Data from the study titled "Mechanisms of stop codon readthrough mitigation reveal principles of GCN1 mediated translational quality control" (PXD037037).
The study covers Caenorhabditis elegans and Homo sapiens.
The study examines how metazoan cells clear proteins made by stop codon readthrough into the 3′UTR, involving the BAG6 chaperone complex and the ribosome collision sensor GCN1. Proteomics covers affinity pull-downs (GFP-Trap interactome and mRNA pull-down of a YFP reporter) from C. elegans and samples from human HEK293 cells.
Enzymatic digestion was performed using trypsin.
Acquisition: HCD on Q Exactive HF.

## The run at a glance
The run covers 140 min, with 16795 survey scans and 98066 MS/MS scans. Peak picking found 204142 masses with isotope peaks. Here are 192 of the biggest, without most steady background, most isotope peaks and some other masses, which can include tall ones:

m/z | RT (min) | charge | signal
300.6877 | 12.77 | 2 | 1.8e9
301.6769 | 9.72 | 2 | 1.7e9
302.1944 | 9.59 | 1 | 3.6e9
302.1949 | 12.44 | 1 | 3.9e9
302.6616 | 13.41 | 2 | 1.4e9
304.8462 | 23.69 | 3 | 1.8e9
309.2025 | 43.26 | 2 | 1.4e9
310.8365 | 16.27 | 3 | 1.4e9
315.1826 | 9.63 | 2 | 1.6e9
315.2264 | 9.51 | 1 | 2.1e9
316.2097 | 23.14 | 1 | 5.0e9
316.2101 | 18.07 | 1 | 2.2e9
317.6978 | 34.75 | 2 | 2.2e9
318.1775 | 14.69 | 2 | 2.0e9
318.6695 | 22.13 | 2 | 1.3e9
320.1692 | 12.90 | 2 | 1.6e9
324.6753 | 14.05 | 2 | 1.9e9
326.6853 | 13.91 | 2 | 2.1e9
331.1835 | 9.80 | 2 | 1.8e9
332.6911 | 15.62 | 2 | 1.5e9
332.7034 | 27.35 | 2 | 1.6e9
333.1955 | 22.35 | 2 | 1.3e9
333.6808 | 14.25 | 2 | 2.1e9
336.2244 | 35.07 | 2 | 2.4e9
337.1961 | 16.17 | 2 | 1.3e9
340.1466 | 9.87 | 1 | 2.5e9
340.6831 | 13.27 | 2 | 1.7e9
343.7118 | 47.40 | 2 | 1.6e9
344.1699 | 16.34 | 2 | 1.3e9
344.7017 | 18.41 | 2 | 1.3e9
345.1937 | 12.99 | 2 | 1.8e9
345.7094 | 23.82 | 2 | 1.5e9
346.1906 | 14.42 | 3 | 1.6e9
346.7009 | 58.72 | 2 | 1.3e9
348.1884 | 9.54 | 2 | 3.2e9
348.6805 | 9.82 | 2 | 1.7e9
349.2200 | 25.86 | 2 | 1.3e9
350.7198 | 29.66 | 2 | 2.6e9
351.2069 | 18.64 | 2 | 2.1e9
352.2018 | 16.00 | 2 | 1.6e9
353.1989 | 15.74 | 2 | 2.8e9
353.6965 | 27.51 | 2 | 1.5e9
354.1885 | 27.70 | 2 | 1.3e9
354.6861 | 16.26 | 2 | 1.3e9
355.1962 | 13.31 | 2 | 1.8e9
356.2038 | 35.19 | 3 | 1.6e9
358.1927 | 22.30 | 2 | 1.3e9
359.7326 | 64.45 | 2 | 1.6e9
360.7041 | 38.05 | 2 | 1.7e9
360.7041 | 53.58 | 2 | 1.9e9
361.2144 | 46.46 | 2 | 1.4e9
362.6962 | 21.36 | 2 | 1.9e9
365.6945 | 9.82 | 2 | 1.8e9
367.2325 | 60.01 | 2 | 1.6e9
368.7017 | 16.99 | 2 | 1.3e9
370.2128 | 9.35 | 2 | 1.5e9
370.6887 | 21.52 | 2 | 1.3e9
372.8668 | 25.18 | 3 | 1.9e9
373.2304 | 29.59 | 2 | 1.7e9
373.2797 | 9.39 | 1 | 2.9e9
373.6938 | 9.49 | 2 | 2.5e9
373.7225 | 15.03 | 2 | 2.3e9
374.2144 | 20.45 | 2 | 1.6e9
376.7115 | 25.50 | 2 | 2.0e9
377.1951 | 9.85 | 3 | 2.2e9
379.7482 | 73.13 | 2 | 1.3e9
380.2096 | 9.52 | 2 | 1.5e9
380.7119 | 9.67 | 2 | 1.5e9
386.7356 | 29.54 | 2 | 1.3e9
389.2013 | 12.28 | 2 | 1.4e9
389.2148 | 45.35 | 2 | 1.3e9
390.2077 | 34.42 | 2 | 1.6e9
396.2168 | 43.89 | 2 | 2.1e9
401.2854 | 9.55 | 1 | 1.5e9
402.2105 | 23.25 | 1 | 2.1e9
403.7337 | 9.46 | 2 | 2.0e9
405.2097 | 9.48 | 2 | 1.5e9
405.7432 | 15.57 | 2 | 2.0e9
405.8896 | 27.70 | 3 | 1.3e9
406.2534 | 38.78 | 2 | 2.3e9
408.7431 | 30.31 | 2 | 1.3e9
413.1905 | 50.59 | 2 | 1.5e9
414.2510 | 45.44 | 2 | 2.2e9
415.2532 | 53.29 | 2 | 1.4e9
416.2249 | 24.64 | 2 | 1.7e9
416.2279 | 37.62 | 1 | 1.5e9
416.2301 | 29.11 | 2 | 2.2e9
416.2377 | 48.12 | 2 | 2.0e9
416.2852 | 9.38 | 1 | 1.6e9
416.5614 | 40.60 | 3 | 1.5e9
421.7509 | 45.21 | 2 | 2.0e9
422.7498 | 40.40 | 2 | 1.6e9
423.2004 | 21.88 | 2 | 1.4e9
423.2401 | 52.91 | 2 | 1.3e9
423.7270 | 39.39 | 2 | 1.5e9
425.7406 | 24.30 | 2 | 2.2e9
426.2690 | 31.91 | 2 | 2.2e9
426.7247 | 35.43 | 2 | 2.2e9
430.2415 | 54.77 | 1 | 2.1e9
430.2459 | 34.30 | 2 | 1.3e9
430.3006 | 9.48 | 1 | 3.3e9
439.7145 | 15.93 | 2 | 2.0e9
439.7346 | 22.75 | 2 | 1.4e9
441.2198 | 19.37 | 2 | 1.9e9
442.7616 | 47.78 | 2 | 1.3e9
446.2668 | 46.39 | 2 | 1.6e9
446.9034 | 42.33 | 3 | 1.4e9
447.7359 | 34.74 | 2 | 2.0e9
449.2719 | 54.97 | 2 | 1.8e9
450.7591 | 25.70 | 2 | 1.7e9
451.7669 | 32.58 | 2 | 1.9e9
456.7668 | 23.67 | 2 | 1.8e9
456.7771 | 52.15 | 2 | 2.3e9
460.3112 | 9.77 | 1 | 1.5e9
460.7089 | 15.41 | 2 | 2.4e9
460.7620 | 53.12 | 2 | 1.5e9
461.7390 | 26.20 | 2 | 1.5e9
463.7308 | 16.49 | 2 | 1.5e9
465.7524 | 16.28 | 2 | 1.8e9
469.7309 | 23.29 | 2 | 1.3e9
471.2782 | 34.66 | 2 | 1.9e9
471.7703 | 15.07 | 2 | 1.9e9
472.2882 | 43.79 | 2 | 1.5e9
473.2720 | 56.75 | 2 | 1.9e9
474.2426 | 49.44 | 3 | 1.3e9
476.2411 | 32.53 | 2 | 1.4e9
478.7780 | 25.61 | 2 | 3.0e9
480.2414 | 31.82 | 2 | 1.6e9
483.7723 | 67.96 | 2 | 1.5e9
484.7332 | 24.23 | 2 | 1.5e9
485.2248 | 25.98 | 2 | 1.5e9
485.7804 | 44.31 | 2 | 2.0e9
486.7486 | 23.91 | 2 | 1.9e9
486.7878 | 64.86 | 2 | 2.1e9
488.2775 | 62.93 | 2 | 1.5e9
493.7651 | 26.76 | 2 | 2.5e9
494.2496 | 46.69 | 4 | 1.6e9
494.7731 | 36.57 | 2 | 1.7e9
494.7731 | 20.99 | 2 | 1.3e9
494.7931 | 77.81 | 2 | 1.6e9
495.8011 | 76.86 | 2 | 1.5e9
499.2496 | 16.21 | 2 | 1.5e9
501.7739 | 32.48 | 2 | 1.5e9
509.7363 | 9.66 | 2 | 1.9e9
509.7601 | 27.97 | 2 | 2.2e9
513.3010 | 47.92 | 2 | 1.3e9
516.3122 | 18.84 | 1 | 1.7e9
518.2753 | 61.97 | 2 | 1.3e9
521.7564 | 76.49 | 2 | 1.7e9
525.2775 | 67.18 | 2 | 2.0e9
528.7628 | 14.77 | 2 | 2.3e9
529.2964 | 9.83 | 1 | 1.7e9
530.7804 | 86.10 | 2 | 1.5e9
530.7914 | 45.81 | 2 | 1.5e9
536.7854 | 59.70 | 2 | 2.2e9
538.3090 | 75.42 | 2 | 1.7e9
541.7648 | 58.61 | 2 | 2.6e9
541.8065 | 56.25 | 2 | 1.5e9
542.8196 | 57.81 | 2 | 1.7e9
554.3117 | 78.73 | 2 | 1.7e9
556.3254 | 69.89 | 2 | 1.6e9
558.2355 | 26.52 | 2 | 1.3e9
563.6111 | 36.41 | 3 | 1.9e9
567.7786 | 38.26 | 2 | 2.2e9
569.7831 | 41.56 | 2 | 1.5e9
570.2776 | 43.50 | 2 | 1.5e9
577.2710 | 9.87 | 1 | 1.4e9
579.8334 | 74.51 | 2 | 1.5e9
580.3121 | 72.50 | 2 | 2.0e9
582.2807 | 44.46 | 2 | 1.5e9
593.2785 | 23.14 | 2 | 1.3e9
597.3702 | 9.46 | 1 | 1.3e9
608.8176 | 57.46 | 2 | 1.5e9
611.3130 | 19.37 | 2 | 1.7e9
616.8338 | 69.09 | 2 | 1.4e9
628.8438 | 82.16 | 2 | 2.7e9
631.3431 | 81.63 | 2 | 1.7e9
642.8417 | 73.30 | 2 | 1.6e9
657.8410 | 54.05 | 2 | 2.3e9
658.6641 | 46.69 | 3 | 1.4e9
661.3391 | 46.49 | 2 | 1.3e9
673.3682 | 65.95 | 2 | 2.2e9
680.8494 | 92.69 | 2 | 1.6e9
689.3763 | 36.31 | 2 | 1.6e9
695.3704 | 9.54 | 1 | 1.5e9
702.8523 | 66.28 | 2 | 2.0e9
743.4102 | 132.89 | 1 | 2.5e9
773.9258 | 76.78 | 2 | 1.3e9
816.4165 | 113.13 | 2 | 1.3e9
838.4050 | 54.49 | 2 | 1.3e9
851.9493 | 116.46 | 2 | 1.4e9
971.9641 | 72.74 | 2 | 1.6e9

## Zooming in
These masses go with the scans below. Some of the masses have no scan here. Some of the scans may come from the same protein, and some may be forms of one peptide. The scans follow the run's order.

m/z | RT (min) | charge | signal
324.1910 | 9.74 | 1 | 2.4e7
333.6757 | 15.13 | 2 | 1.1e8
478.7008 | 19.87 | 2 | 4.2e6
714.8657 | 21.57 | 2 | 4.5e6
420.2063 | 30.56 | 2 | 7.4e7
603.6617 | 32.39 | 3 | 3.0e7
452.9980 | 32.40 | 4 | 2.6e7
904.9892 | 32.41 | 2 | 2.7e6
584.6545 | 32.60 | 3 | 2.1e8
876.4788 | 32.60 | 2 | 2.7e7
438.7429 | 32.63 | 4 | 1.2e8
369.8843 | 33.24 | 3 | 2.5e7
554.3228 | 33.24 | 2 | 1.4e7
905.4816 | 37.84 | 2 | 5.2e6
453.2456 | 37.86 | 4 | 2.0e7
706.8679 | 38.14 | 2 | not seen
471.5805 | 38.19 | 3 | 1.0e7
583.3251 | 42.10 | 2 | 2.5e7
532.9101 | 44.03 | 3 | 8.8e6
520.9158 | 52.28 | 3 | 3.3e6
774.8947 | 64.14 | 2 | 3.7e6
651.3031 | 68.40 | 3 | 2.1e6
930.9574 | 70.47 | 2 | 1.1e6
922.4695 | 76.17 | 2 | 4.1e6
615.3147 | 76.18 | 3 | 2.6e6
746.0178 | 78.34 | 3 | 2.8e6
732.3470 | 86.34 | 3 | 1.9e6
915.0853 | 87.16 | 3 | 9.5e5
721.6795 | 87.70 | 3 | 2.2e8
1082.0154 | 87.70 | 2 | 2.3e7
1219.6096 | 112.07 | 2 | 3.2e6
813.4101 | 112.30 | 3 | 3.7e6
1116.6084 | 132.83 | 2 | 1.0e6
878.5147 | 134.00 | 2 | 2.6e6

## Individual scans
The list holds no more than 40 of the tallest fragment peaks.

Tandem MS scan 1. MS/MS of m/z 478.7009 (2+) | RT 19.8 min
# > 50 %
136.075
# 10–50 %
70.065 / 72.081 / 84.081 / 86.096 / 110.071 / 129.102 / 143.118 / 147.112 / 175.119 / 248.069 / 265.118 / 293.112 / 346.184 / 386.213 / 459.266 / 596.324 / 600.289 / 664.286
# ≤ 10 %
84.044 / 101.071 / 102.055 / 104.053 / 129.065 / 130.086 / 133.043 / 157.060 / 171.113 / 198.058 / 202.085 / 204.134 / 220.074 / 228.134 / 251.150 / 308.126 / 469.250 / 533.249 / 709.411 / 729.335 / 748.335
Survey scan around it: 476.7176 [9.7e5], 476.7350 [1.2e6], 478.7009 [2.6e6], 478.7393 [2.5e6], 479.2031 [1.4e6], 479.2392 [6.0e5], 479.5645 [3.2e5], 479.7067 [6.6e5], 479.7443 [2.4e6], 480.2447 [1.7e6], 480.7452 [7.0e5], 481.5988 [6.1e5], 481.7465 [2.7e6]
What each peak is: y1 +R at 175.119; y3 +PN at 386.213; y4 +M(ox) at 533.249; y5 +M at 664.286; b2 +YE at 293.112; y4-CH4SO at 469.250; y5-CH4SO at 600.289; y6-CH4SO at 729.335; a2 at 265.118; imm(P) at 70.065; imm(E-H2O) at 84.044; imm(E) at 102.055; imm(M) at 104.053; imm(Y) at 136.075
Peptide call: YEMM(ox)PNR
Probability: 95%

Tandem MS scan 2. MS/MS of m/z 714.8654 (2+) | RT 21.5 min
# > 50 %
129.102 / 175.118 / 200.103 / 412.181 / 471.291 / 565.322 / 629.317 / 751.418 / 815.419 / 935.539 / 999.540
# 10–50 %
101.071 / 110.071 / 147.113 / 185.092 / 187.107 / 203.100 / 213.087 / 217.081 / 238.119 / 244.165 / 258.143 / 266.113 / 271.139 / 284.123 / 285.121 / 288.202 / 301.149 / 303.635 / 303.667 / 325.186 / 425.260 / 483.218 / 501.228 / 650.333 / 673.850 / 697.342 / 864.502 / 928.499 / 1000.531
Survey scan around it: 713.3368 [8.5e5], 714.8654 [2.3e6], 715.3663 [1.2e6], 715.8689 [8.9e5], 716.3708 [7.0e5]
What each peak is: y1 +R at 175.118; y2 +I at 288.202; y3 +H at 425.260; y5 +GM(ox) at 629.317; y6 +K(cm) at 815.419; y7 +I at 928.499; y8 +A at 999.540; b5 at 501.228; y5-CH4SO at 565.322; y6-CH4SO at 751.418; y7-CH4SO at 864.502; y8-CH4SO at 935.539; b2-H2O at 213.087; b3-H2O at 284.123; b4-H2O at 412.181; b5-H2O at 483.218; a2 at 203.100; internal AQ at 200.103; internal AQA at 271.139; internal TAQ at 301.149; imm(Q) at 101.071; imm(H) at 110.071
Peptide call: ETAQAIK(cm)GM(ox)HIR
Probability: 75%
Also possible: anything else (25%)

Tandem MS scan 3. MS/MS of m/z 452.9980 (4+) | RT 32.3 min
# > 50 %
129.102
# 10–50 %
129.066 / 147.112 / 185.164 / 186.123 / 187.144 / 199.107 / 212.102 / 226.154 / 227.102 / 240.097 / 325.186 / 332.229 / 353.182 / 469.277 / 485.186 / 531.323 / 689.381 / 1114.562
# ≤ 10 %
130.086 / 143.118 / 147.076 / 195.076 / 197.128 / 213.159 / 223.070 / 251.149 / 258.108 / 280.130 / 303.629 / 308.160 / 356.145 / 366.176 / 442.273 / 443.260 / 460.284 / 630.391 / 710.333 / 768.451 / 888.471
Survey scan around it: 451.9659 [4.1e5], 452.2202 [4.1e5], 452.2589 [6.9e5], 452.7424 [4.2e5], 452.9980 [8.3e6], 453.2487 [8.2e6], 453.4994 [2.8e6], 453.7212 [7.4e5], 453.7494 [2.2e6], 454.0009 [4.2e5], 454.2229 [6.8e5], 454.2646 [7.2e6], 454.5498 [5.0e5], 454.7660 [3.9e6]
What each peak is: y1 +K at 147.112; y2 +K(cam) at 332.229; y3 +Q at 460.284; y4 +A at 531.323; y5 +V at 630.391; y7 +EE at 888.471; y9 +PE at 1114.562; b2 +EQ at 258.108; y1-H2O at 129.102; y1-NH3 at 130.086; y3-H2O at 442.273; y3-NH3 at 443.260; b2-H2O at 240.097; b3-H2O at 353.182; internal PEE at 356.145; internal PEEE at 485.186; internal PKPEEE at 710.333
Peptide call: EQIVPKPEEEVAQK(cam)K
Probability: 90%

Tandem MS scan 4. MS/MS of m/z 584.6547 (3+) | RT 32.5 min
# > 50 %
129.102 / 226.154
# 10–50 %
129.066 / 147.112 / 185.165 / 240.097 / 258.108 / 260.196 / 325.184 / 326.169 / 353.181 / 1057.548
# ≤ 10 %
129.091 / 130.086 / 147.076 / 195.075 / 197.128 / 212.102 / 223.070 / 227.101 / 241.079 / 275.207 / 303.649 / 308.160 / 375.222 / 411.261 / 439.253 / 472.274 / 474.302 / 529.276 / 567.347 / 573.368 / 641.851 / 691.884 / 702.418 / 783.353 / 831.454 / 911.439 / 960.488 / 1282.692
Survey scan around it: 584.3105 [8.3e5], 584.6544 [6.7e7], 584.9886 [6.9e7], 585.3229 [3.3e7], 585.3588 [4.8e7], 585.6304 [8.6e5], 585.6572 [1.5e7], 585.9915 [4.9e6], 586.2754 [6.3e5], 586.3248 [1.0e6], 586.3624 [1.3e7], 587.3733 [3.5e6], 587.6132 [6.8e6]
Against scan 3, this peptide measures about 57.02 Da lighter. Shared peaks include that scan's b2 and y1. Shifted by that mass: that scan's y2 to 275.207, y4 to 474.302, y5 to 573.368, y7 to 831.454, y9 to 1057.548.
What each peak is: y1 +K at 147.112; y2 +K at 275.207; y4 +AQ at 474.302; y5 +V at 573.368; y6 +E at 702.418; y7 +E at 831.454; y8 +E at 960.488; y9 +P at 1057.548; y9^2 at 529.276; y11 +PK at 1282.692; y11^2 at 641.851; b2 +EQ at 258.108; y1-H2O at 129.102; y1-NH3 at 130.086; b2-H2O at 240.097; b2-NH3 at 241.079; b3-H2O at 353.181
Peptide call: EQIVPKPEEEVAQKK
Probability: 99%

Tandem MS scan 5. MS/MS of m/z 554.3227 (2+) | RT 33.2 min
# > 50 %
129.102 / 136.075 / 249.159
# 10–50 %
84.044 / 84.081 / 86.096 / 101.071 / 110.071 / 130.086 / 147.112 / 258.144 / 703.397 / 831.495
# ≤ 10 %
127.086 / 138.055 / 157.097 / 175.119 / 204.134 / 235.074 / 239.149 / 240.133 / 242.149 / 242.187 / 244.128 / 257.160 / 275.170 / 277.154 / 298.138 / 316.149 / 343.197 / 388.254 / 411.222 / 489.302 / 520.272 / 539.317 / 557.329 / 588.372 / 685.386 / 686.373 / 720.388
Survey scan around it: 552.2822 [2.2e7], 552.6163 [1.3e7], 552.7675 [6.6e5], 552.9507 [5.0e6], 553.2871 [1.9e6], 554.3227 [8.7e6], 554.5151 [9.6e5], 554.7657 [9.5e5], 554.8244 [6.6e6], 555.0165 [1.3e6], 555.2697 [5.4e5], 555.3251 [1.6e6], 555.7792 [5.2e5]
What each peak is: y1 +K at 147.112; y2 +Q at 275.170; y3 +L at 388.254; y4 +T at 489.302; y5 +V at 588.372; y6 +D at 703.397; y7 +K at 831.495; b2 +YL at 277.154; b4 +KD at 520.272; b6 +VT at 720.388; y1-H2O at 129.102; y1-NH3 at 130.086; y2-H2O at 257.160; y2-NH3 at 258.144; y6-H2O at 685.386; y6-NH3 at 686.373; y6-H2O^2 at 343.197; a2 at 249.159; internal LQ at 242.149; internal LK at 242.187; internal KD at 244.128; internal DVT-H2O at 298.138; internal DVT at 316.149; imm(Q-NH3) at 84.044; imm(K-NH3) at 84.081; imm(L/I) at 86.096; imm(Q) at 101.071; imm(Y) at 136.075
Peptide call: YLKDVTLQK
Probability: 99%

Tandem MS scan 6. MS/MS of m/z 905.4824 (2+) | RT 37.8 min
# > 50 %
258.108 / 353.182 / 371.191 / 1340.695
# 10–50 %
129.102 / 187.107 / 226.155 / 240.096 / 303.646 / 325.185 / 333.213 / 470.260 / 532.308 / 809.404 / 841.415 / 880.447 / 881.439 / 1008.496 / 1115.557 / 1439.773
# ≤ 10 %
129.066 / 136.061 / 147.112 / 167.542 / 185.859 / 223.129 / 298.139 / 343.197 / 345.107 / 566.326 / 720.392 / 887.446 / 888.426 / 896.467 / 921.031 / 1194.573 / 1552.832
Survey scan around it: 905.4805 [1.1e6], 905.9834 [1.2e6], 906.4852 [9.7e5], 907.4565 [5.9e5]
Compared with scan 3, the neutral mass is about 0.99 Da heavier. Shared peaks include scan 3's b2 and y1. Shifted by that mass: scan 3's y2 to 333.213, y4 to 532.308, y9 to 1115.557.
What each peak is: y1 +K at 147.112; y2 +K(cm) at 333.213; y4 +AQ at 532.308; y9 at 1115.557; y11 +PK at 1340.695; y12 +V at 1439.773; y12^2 at 720.392; b2 +EQ at 258.108; b3 +I at 371.191; b4 +V at 470.260; y1-H2O at 129.102; b2-H2O at 240.096; b3-H2O at 353.182; a3 at 343.197; internal PK at 226.155
Peptide call: EQIVPKPEEEVAQK(cm)K
Probability: 75%
Also possible: anything else (25%)

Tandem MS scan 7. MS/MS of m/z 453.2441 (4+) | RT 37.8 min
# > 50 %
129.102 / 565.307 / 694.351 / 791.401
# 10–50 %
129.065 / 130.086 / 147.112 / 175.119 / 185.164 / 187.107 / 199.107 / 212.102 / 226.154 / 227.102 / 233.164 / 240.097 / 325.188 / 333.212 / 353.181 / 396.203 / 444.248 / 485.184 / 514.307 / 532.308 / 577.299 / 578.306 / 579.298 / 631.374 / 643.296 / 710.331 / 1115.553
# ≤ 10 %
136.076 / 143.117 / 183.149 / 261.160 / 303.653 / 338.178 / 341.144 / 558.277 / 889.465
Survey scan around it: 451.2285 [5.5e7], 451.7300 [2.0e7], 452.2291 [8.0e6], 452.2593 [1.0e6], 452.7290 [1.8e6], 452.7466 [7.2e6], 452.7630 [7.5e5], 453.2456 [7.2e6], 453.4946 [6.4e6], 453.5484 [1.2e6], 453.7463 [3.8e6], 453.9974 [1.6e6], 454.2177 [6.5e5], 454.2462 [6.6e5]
What each peak is: y1 +K at 147.112; y2 +K(cm) at 333.212; y4 +AQ at 532.308; y5 +V at 631.374; y7 +EE at 889.465; y9 +PE at 1115.553; y9^2 at 558.277; y1-H2O at 129.102; y1-NH3 at 130.086; y3-NH3 at 444.248; b2-H2O at 240.097; b3-H2O at 353.181; internal PEEE at 485.184; internal PKPEEE at 710.331
Peptide call: EQIVPKPEEEVAQK(cm)K
Probability: 40%
Also possible: anything else (60%)

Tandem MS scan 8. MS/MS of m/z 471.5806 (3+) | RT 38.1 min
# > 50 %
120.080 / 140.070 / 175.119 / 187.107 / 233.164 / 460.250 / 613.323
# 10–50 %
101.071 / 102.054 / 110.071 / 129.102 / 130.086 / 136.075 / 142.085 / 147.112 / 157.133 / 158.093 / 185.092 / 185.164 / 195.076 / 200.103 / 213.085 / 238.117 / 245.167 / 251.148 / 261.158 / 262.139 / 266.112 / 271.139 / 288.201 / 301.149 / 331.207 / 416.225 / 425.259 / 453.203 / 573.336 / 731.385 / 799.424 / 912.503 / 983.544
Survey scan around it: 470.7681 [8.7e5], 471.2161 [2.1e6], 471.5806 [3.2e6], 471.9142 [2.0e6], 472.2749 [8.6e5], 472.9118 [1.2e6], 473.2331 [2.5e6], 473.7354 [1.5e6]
What each peak is: y1 +R at 175.119; y2 +I at 288.201; y3 +H at 425.259; y5 +GM at 613.323; y6 +K(cm) at 799.424; y7 +I at 912.503; y8 +A at 983.544; y1-NH3 at 158.093; b2-H2O at 213.085; a1 at 102.054; internal AQA at 271.139; internal TAQ at 301.149; imm(Q) at 101.071; imm(H) at 110.071
Peptide call: ETAQAIK(cm)GMHIR
Probability: 75%
Also possible: anything else (25%)

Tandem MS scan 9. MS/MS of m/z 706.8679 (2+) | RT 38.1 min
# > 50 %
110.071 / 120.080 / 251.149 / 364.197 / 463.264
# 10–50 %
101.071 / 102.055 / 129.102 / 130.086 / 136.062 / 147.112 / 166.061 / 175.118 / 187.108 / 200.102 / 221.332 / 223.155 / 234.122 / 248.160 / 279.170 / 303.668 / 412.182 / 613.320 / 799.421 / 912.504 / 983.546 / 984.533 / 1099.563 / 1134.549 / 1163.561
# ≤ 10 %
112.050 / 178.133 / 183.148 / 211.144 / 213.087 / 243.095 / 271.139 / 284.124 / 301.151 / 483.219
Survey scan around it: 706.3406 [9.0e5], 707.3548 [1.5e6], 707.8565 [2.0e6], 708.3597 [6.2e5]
What each peak is: y1 +R at 175.118; y5 at 613.320; y6 +K(cm) at 799.421; y7 +I at 912.504; y8 +A at 983.546; b2-H2O at 213.087; b3-H2O at 284.124; b4-H2O at 412.182; b5-H2O at 483.219; a1 at 102.055; internal AQA at 271.139; internal TAQ at 301.151; imm(Q) at 101.071; imm(H) at 110.071
Peptide call: ETAQAIK(cm)GMHIR
Probability: 40%
Also possible: anything else (60%)

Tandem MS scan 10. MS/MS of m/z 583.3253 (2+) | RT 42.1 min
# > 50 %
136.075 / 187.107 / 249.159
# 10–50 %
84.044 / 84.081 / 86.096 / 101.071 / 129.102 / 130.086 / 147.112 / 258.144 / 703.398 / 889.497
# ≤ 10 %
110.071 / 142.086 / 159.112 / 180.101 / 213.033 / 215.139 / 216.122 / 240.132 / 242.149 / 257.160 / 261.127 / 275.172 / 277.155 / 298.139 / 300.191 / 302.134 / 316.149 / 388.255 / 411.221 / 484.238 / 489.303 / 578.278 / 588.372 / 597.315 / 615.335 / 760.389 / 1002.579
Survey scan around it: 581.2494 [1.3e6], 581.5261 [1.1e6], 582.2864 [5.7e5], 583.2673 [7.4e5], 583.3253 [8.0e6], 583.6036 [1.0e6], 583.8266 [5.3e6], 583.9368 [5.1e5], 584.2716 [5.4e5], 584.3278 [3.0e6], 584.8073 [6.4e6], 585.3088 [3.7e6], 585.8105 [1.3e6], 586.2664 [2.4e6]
Compared with scan 5, this peptide measures about 58.01 Da heavier. Shared peaks include that scan's b2, y1, y2, y3, y4, y5 and y6. Moved by the same mass: that scan's b4 to 578.278, y7 to 889.497.
What each peak is: y1 +K at 147.112; y2 +Q at 275.172; y3 +L at 388.255; y4 +T at 489.303; y5 +V at 588.372; y6 +D at 703.398; y7 +K(cm) at 889.497; y8 +L at 1002.579; b2 +YL at 277.155; b4 +K(cm)D at 578.278; y1-H2O at 129.102; y1-NH3 at 130.086; y2-H2O at 257.160; y2-NH3 at 258.144; b6-H2O at 760.389; a2 at 249.159; internal TL at 215.139; internal LQ at 242.149; internal DVT-H2O at 298.139; internal LK(cm) at 300.191; internal K(cm)D at 302.134; internal DVT at 316.149; imm(Q-NH3) at 84.044; imm(K-NH3) at 84.081; imm(L/I) at 86.096; imm(Q) at 101.071; imm(Y) at 136.075
Peptide call: YLK(cm)DVTLQK
Probability: 75%
Also possible: anything else (25%)

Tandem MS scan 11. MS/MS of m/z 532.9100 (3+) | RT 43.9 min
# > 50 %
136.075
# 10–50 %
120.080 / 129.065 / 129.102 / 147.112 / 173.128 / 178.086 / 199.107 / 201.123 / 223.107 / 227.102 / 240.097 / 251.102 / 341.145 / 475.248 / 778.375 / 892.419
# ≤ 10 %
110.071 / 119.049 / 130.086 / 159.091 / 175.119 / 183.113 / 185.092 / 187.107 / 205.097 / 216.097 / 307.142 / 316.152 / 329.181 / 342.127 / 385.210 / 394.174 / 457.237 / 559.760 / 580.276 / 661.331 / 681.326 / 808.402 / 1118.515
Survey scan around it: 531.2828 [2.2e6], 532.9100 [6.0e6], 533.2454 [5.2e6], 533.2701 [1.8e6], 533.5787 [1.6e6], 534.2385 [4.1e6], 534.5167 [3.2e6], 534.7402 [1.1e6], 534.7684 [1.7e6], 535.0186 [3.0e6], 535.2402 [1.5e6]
What each peak is: y1 +K at 147.112; y2 +C(cam) at 307.142; y3 +S at 394.174; y4 +K(cm) at 580.276; y5 +T at 681.326; y6 +P at 778.375; y7 +N at 892.419; y9 +PE at 1118.515; y9^2 at 559.760; b2 +YS at 251.102; y1-H2O at 129.102; y1-NH3 at 130.086; a2 at 223.107; internal SL-CO at 173.128; internal SL-H2O at 183.113; internal PT at 199.107; internal SL at 201.123; internal PE at 227.102; internal SLD at 316.152; internal PEN at 341.145; internal DPE at 342.127; internal PTK(cm) at 385.210; imm(Y) at 136.075
Peptide call: YSLDPENPTK(cm)SC(cam)K
Probability: 75%
Also possible: anything else (25%)

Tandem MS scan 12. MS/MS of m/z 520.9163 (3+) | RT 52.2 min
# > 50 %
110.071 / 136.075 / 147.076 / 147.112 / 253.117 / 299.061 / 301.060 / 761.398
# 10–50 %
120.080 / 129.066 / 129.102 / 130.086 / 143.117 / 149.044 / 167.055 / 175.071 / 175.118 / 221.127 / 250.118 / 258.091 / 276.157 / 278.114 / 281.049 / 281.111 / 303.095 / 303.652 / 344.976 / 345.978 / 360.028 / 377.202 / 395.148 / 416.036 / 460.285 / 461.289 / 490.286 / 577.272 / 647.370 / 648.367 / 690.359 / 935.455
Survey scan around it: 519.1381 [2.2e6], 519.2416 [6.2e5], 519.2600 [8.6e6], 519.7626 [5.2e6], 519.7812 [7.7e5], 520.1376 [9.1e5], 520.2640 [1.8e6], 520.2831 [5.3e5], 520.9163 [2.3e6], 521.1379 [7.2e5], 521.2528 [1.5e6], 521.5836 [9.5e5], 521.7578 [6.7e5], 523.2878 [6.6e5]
What each peak is: y1 +K at 147.112; y2 +E at 276.157; y3 +T at 377.202; y4 +L at 490.286; b2 +SS at 175.071; y1-H2O at 129.102; y1-NH3 at 130.086; a2 at 147.076; internal PC(cam)H at 395.148; imm(H) at 110.071
Peptide call: SSPC(cam)HIEM(ox)ILTEK
Probability: 90%

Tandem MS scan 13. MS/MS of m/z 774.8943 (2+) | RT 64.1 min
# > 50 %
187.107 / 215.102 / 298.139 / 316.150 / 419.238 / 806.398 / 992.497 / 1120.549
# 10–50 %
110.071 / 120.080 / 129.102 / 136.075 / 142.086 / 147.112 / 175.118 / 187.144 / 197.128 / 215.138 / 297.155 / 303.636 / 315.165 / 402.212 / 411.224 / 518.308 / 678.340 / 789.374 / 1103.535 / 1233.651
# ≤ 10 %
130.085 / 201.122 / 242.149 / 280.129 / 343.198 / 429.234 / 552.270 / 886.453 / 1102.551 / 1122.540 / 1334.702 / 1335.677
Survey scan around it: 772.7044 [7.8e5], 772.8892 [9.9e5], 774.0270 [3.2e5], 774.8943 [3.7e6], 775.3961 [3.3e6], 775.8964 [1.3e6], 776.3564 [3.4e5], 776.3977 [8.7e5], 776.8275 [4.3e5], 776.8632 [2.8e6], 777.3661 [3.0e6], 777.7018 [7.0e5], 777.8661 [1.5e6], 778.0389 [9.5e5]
What each peak is: y1 +R at 175.118; y3 +PF at 419.238; y4 +V at 518.308; y5 +C(cam) at 678.340; y6 +Q at 806.398; y7 +K(cm) at 992.497; y8 +Q at 1120.549; y9 +L at 1233.651; y10 +T at 1334.702; b2 +DV at 215.102; b3 +T at 316.150; b4 +L at 429.234; y3-NH3 at 402.212; y6-NH3 at 789.374; y8-NH3 at 1103.535; y8-NH3^2 at 552.270; b3-H2O at 298.139; b4-H2O at 411.224; a2 at 187.107; internal TL-CO at 187.144; internal VP at 197.128; internal VT at 201.122; internal TL at 215.138; internal LQ at 242.149; internal QK(cm) at 315.165; internal TLQ at 343.198; imm(F) at 120.080
Peptide call: DVTLQK(cm)QC(cam)VPFR
Probability: 75%
Also possible: anything else (25%)

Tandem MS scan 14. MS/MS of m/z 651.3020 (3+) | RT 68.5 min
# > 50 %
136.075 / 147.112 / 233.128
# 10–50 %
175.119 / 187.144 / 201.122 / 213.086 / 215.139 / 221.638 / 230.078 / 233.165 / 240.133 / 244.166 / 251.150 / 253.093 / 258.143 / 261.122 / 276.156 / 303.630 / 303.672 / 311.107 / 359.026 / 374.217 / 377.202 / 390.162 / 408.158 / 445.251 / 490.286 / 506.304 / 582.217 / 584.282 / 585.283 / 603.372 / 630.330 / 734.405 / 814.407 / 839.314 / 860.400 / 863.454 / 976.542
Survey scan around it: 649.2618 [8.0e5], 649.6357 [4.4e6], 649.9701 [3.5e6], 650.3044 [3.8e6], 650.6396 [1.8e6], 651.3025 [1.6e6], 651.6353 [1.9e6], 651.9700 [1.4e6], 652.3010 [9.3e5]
Relative to scan 12, this peptide measures about 391.16 Da heavier. The peaks in common include scan 12's y1, y2, y3 and y4.
What each peak is: y1 +K at 147.112; y2 +E at 276.156; y3 +T at 377.202; y4 +L at 490.286; y5 +I at 603.372; y6 +M at 734.405; y7 +E at 863.454; y8 +I at 976.542; b2 +PY at 261.122; b3 +M(ox) at 408.158; b5 +SS at 582.217; b7 +PC(cam) at 839.314; y2-H2O at 258.143; a2 at 233.128; internal LT-CO at 187.144; internal LT at 215.139; internal HI at 251.150; internal YM(ox) at 311.107; imm(Y) at 136.075
Peptide call: PYM(ox)SSPC(cam)HIEMILTEK
Probability: 99%

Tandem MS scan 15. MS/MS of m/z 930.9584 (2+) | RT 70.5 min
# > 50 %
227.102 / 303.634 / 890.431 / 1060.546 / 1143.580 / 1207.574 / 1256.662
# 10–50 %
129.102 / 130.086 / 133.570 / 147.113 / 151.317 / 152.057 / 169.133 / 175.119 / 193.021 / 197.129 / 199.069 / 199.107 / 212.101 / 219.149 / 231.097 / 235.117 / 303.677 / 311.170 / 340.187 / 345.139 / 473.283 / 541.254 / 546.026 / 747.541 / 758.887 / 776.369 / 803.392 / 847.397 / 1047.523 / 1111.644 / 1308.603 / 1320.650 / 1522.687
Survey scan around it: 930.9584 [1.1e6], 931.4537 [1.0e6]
What each peak is: y1 +R at 175.119; y4 +GQL at 473.283; y7 +SQN(deam) at 803.392; y8 +S at 890.431; y10 +GL at 1060.546; y11 +M(ox) at 1207.574; y12 +I at 1320.650; y14^2 +PV at 758.887; b2 +TE at 231.097; b3 +N at 345.139; b5 +PV at 541.254; y12-CH4SO at 1256.662; internal NPV at 311.170
Peptide call: TENPVIM(ox)GLSSQN(deam)GQLR
Probability: 95%

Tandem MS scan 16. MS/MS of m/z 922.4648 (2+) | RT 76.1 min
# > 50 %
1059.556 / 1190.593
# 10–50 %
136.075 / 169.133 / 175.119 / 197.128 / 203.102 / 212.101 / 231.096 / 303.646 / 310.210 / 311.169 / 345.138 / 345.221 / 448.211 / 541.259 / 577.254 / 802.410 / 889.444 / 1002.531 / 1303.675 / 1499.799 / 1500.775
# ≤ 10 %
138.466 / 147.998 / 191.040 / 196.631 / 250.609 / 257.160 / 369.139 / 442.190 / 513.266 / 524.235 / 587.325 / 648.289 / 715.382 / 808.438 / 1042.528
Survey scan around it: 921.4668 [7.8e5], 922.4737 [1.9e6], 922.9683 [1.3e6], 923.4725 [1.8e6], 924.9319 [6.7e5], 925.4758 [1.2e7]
Against scan 15, the neutral mass is about 16.99 Da lighter. Shared peaks include that scan's b2, b3, b5 and y1. Moved by the same mass: that scan's y11 to 1190.593, y12 to 1303.675.
What each peak is: y1 +R at 175.119; y5 at 587.325; y6 +Q at 715.382; y7 +S at 802.410; y8 +S at 889.444; y9 +L at 1002.531; y10 +G at 1059.556; y11 +M at 1190.593; y12 +I at 1303.675; y14 +PV at 1499.799; b2 +TE at 231.096; b3 +N at 345.138; b4 +P at 442.190; b5 +V at 541.259; b10 at 1042.528; b5-NH3 at 524.235; a2 at 203.102; a5 at 513.266; internal PV-CO at 169.133; internal PV at 197.128; internal NP at 212.101; internal PVI at 310.210; internal NPV at 311.169
Peptide call: TENPVIMGLSSQNGQLR
Probability: 99%

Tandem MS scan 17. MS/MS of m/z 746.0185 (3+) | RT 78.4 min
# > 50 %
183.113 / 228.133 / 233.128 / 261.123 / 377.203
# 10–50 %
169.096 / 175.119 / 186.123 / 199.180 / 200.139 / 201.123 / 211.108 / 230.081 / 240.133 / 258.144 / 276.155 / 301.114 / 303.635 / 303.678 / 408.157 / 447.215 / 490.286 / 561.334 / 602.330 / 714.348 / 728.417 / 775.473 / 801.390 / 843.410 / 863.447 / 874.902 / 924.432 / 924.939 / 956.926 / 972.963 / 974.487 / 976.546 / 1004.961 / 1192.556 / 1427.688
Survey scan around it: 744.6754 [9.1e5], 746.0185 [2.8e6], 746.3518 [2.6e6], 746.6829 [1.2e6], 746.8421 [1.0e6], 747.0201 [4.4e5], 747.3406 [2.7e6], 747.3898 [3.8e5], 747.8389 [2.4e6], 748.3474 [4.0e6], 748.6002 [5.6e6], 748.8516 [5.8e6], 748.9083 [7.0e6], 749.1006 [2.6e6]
Compared with scan 14, the neutral mass is about 284.15 Da heavier. The peaks in common include scan 14's y2, y3, y4, y7 and y8.
What each peak is: y2 +EK at 276.155; y3 +T at 377.203; y4 +L at 490.286; y7 +EMI at 863.447; y8 +I at 976.546; y11 +PC(cam)H(cam) at 1427.688; y11^2 at 714.348; y13^2 +SS at 801.390; y14^2 +M(ox) at 874.902; y16^2 +PY at 1004.961; b2 +IN at 228.133; y2-H2O at 258.144; y16-CH4SO^2 at 972.963; b2-NH3 at 211.108; a2 at 200.139; internal PY-CO at 233.128; internal PY at 261.123; internal PYM(ox) at 408.157
Peptide call: INPYM(ox)SSPC(cam)H(cam)IEMILTEK
Probability: 75%
Also possible: anything else (25%)

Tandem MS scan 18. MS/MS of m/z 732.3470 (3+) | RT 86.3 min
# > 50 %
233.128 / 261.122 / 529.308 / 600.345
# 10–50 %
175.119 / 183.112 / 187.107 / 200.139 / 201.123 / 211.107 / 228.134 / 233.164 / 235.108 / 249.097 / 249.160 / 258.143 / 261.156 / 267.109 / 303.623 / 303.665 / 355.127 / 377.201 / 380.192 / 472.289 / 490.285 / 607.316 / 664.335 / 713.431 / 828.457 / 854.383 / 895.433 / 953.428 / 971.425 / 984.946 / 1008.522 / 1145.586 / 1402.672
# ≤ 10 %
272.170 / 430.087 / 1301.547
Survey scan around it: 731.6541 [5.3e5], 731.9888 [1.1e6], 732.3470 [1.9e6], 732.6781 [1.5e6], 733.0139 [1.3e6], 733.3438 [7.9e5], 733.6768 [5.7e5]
What each peak is: y3 +TEK at 377.201; y4 +L at 490.285; y7 +EM(diox)I at 895.433; y8 +I at 1008.522; y9 +H at 1145.586; y11 +PC(cam) at 1402.672; y14^2 +MSS at 854.383; b2 +IN at 228.134; y2-H2O at 258.143; b2-NH3 at 211.107; a2 at 200.139; internal HIE at 380.192
Peptide call: INPYMSSPC(cam)HIEM(diox)ILTEK
Probability: 40%
Also possible: anything else (60%)

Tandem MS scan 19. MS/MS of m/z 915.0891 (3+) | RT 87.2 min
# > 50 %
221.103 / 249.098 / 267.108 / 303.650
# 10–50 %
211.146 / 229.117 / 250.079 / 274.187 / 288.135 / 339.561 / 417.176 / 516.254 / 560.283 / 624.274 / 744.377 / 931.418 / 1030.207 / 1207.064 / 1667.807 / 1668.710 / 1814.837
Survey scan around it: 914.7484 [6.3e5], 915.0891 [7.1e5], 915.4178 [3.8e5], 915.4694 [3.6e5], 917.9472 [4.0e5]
What each peak is: y2 +VR at 274.187; b2 +DL at 229.117; y9-H2O^2 at 516.254
Peptide call: DLSSGGPSSSSDVASELDNSDAM(ox)QLVR with an M+3 precursor
Probability: 55%
Also possible: anything else (45%)

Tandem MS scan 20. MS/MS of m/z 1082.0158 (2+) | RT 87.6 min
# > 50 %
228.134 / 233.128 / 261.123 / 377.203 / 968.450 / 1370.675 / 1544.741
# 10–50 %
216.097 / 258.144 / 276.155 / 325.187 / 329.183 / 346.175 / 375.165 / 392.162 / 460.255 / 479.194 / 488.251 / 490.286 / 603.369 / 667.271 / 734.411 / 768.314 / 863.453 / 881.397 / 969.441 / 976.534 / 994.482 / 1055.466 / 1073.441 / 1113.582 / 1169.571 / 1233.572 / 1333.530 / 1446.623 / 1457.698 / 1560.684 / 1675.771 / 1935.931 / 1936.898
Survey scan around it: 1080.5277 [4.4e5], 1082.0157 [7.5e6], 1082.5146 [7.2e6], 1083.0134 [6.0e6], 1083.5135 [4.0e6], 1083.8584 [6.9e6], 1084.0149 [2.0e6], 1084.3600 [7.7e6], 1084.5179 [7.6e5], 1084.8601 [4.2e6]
Against scan 14, the neutral mass is about 211.13 Da heavier. Recurring here: scan 14's y2, y3, y4, y5, y6, y7 and y8.
What each peak is: y2 +EK at 276.155; y3 +T at 377.203; y4 +L at 490.286; y5 +I at 603.369; y6 +M at 734.411; y7 +E at 863.453; y8 +I at 976.534; y9 +H at 1113.582; y11 +PC(cam) at 1370.675; y12 +S at 1457.698; y13 +S at 1544.741; y14 +M at 1675.771; y16^2 +PY at 968.450; b2 +IN at 228.134; b3 +P at 325.187; b4 +Y at 488.251; y2-H2O at 258.144; a4 at 460.255; internal PY-CO at 233.128; internal PY at 261.123; internal NPY at 375.165; internal PYM at 392.162; internal PYMS at 479.194; internal PC(cam)HIEM at 768.314
Peptide call: INPYMSSPC(cam)HIEMILTEK
Probability: 99%

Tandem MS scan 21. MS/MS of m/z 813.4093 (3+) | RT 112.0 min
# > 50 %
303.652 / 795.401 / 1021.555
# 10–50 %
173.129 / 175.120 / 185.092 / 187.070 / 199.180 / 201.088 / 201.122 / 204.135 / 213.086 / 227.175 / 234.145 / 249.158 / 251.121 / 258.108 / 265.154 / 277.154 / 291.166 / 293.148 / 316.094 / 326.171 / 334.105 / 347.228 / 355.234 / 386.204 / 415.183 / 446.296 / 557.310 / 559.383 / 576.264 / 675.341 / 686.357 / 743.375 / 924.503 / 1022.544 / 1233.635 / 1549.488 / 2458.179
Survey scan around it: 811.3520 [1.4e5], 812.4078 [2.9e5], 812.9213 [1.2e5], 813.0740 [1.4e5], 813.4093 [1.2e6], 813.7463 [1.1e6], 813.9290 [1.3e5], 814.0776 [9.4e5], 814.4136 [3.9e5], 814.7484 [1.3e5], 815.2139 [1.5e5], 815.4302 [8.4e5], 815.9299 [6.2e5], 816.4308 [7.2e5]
What each peak is: y2 +SK at 234.145; y3 +L at 347.228; y4 +V at 446.296; y5 +L at 559.383; y8 +SYD at 924.503; y9 +P at 1021.555; b2 +IL at 227.175; b3 +Q at 355.234; b5 +MA at 557.310; b6 +E at 686.357; b7 +G at 743.375; y11-CH4SO at 1233.635; a2 at 199.180; internal AEG at 258.108; internal GEM(ox)-H2O at 316.094; internal GEM(ox) at 334.105; internal EGID at 415.183; internal PSYDL at 576.264
Peptide call: ILQMAEGIDIGEM(ox)PSYDLVLSK
Probability: 99%

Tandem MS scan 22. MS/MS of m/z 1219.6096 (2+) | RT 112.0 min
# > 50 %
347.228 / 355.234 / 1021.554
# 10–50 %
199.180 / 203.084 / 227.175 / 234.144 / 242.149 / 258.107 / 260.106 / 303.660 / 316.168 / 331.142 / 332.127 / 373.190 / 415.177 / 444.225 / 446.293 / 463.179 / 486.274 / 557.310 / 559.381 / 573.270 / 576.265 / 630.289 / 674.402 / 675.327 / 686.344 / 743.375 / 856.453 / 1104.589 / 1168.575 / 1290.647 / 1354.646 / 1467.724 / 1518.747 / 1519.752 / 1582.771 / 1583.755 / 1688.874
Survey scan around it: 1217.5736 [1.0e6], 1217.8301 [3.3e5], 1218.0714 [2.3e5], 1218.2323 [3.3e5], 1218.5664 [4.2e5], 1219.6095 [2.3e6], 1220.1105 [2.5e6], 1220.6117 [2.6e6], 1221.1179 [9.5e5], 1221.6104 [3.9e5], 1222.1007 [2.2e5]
The same neutral mass as scan 21, at another charge and at about the same time. Shared peaks include scan 21's b5, b6, b7, y2, y3, y4, y5 and y9.
What each peak is: y2 +SK at 234.144; y3 +L at 347.228; y4 +V at 446.293; y5 +L at 559.381; y6 +D at 674.402; y9 +PSY at 1021.554; y10 +M(ox) at 1168.575; y12 +GE at 1354.646; y13 +I at 1467.724; y14 +D at 1582.771; b2 +IL at 227.175; b3 +Q at 355.234; b4 +M at 486.274; b5 +A at 557.310; b6 +E at 686.344; b7 +G at 743.375; b8 +I at 856.453; y10-CH4SO at 1104.589; y12-CH4SO at 1290.647; y16-CH4SO at 1688.874; b15-H2O at 1583.755; a2 at 199.180; internal MA at 203.084; internal LQ at 242.149; internal AEG at 258.107; internal QM at 260.106; internal QMA at 331.142; internal MAE at 332.127; internal LQM at 373.190; internal EGID at 415.177; internal LQMA at 444.225; internal PSYD at 463.179; internal PSYDL at 576.265
Peptide call: ILQMAEGIDIGEM(ox)PSYDLVLSK
Probability: 99%

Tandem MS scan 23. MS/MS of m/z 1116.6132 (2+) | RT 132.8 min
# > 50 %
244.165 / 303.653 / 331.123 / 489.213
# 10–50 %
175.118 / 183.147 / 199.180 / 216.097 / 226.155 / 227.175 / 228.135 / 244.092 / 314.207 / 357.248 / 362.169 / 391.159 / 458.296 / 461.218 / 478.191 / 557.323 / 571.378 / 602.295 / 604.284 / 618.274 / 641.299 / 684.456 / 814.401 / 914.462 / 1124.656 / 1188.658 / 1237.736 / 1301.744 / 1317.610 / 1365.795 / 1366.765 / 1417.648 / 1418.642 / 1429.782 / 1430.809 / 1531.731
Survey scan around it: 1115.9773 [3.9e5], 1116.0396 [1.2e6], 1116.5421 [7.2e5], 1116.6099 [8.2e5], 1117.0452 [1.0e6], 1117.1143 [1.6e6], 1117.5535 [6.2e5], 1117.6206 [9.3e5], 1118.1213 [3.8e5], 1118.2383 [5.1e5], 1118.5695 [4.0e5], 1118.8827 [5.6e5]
What each peak is: y2 +PK at 244.165; y3 +L at 357.248; y4 +T at 458.296; y5 +L at 571.378; y6 +I at 684.456; y10 at 1188.658; y11 +I at 1301.744; y12 +Q at 1429.782; b2 +LL at 227.175; b3 +S at 314.207; y2-H2O at 226.155; y10-CH4SO at 1124.656; y11-CH4SO at 1237.736; y12-CH4SO at 1365.795; b8-NH3 at 914.462; b12-H2O at 1417.648; b12-NH3 at 1418.642; b13-NH3 at 1531.731; a2 at 199.180; internal SQ at 216.097; internal VQ at 228.135; internal QD at 244.092; internal SQD at 331.123; internal DFV at 362.169; internal QDF at 391.159; internal SQDF at 478.191
Peptide call: LLSQDFVQIM(ox)EDIILTLPK
Probability: 99%

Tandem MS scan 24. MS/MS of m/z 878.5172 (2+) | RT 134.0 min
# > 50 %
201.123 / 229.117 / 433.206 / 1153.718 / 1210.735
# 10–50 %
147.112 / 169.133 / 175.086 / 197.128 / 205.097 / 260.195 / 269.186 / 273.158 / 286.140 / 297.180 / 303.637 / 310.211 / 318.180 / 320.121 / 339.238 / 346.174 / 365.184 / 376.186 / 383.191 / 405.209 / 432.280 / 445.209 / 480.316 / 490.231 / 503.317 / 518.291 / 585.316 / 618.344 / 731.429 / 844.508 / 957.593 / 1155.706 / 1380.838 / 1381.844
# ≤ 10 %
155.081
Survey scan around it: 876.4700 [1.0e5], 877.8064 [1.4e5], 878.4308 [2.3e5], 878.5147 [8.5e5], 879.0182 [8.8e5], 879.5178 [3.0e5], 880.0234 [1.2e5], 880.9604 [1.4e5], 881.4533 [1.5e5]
What each peak is: y1 +K at 147.112; y2 +L at 260.195; y4 +TA at 432.280; y5 +A at 503.317; y6 +D at 618.344; y7 +L at 731.429; y8 +L at 844.508; y9 +L at 957.593; y11 +PV at 1153.718; y12 +G at 1210.735; y14 +GL at 1380.838; b2 +DI at 229.117; b3 +F at 376.186; b4 +G at 433.206; a2 at 201.123; a4 at 405.209; internal GP at 155.081; internal PV-CO at 169.133; internal PV at 197.128; internal FG at 205.097; internal PVL at 310.211; internal IFG at 318.180; y14 iso1 at 1381.844
Peptide call: DIFGLGPVLLLDATALK
Probability: 99%

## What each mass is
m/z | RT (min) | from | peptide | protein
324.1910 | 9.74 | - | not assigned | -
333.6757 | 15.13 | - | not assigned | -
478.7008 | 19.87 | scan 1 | YEMM(ox)PNR | NKRF
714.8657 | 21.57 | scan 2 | ETAQAIK(cm)GM(ox)HIR (uncertain) | RPL17, if the peptide is right
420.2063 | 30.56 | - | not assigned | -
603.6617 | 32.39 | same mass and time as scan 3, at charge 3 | EQIVPKPEEEVAQK(cam)K | RPL17
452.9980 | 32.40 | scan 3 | EQIVPKPEEEVAQK(cam)K | RPL17
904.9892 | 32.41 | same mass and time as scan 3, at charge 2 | EQIVPKPEEEVAQK(cam)K | RPL17
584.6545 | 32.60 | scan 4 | EQIVPKPEEEVAQKK | RPL17
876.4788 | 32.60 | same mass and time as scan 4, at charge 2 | EQIVPKPEEEVAQKK | RPL17
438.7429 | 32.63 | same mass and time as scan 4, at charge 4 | EQIVPKPEEEVAQKK | RPL17
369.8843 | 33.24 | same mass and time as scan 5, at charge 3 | YLKDVTLQK | RPL17
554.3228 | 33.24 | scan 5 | YLKDVTLQK | RPL17
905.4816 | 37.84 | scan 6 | EQIVPKPEEEVAQK(cm)K (uncertain) | RPL17, if the peptide is right
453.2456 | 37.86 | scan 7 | EQIVPKPEEEVAQK(cm)K (only a guess) | RPL17, if the peptide is right
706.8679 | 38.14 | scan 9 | ETAQAIK(cm)GMHIR (only a guess) | RPL17, if the peptide is right
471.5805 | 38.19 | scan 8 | ETAQAIK(cm)GMHIR (uncertain) | RPL17, if the peptide is right
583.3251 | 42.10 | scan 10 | YLK(cm)DVTLQK (uncertain) | RPL17, if the peptide is right
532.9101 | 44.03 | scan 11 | YSLDPENPTK(cm)SC(cam)K (uncertain) | RPL17, if the peptide is right
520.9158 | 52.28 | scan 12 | SSPC(cam)HIEM(ox)ILTEK | RPL17
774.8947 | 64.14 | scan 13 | DVTLQK(cm)QC(cam)VPFR (uncertain) | RPL17, if the peptide is right
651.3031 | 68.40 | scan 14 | PYM(ox)SSPC(cam)HIEMILTEK | RPL17
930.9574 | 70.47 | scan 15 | TENPVIM(ox)GLSSQN(deam)GQLR | DDX6
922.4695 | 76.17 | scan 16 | TENPVIMGLSSQNGQLR | DDX6
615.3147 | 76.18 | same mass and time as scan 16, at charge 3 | TENPVIMGLSSQNGQLR | DDX6
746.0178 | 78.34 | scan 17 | INPYM(ox)SSPC(cam)H(cam)IEMILTEK (uncertain) | RPL17, if the peptide is right
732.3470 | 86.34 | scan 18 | INPYMSSPC(cam)HIEM(diox)ILTEK (only a guess) | RPL17, if the peptide is right
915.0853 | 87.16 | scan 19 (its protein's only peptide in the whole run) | DLSSGGPSSSSDVASELDNSDAM(ox)QLVR with an M+3 precursor (uncertain) | lrk-1, if the peptide is right (rests on one peptide)
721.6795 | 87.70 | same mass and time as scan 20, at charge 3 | INPYMSSPC(cam)HIEMILTEK | RPL17
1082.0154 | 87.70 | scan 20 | INPYMSSPC(cam)HIEMILTEK | RPL17
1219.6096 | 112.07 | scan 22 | ILQMAEGIDIGEM(ox)PSYDLVLSK | NKRF
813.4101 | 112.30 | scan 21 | ILQMAEGIDIGEM(ox)PSYDLVLSK | NKRF
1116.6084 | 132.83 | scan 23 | LLSQDFVQIM(ox)EDIILTLPK | DDX6
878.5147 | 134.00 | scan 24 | DIFGLGPVLLLDATALK | IFRD2

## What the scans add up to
- Scans 1, 21 and 22: 2 peptides of NF-kappa-B-repressing factor (NKRF, O15226, Homo sapiens). These scans cover residues 4-25 and 368-374 of its 690 residues.
- Scans 3, 4, 5, 12, 14 and 20: 5 peptides of Large ribosomal subunit protein uL22 (RPL17, P18621, Homo sapiens). These scans cover residues 47-55 and 136-168 of its 184 residues. Scans 2, 6, 7, 8, 9, 10, 11, 13, 17 and 18 may belong here too.
- Scans 15, 16 and 23: 2 peptides of Probable ATP-dependent RNA helicase DDX6 (DDX6, P26196, Homo sapiens). These scans cover residues 6-22 and 251-269 of its 483 residues.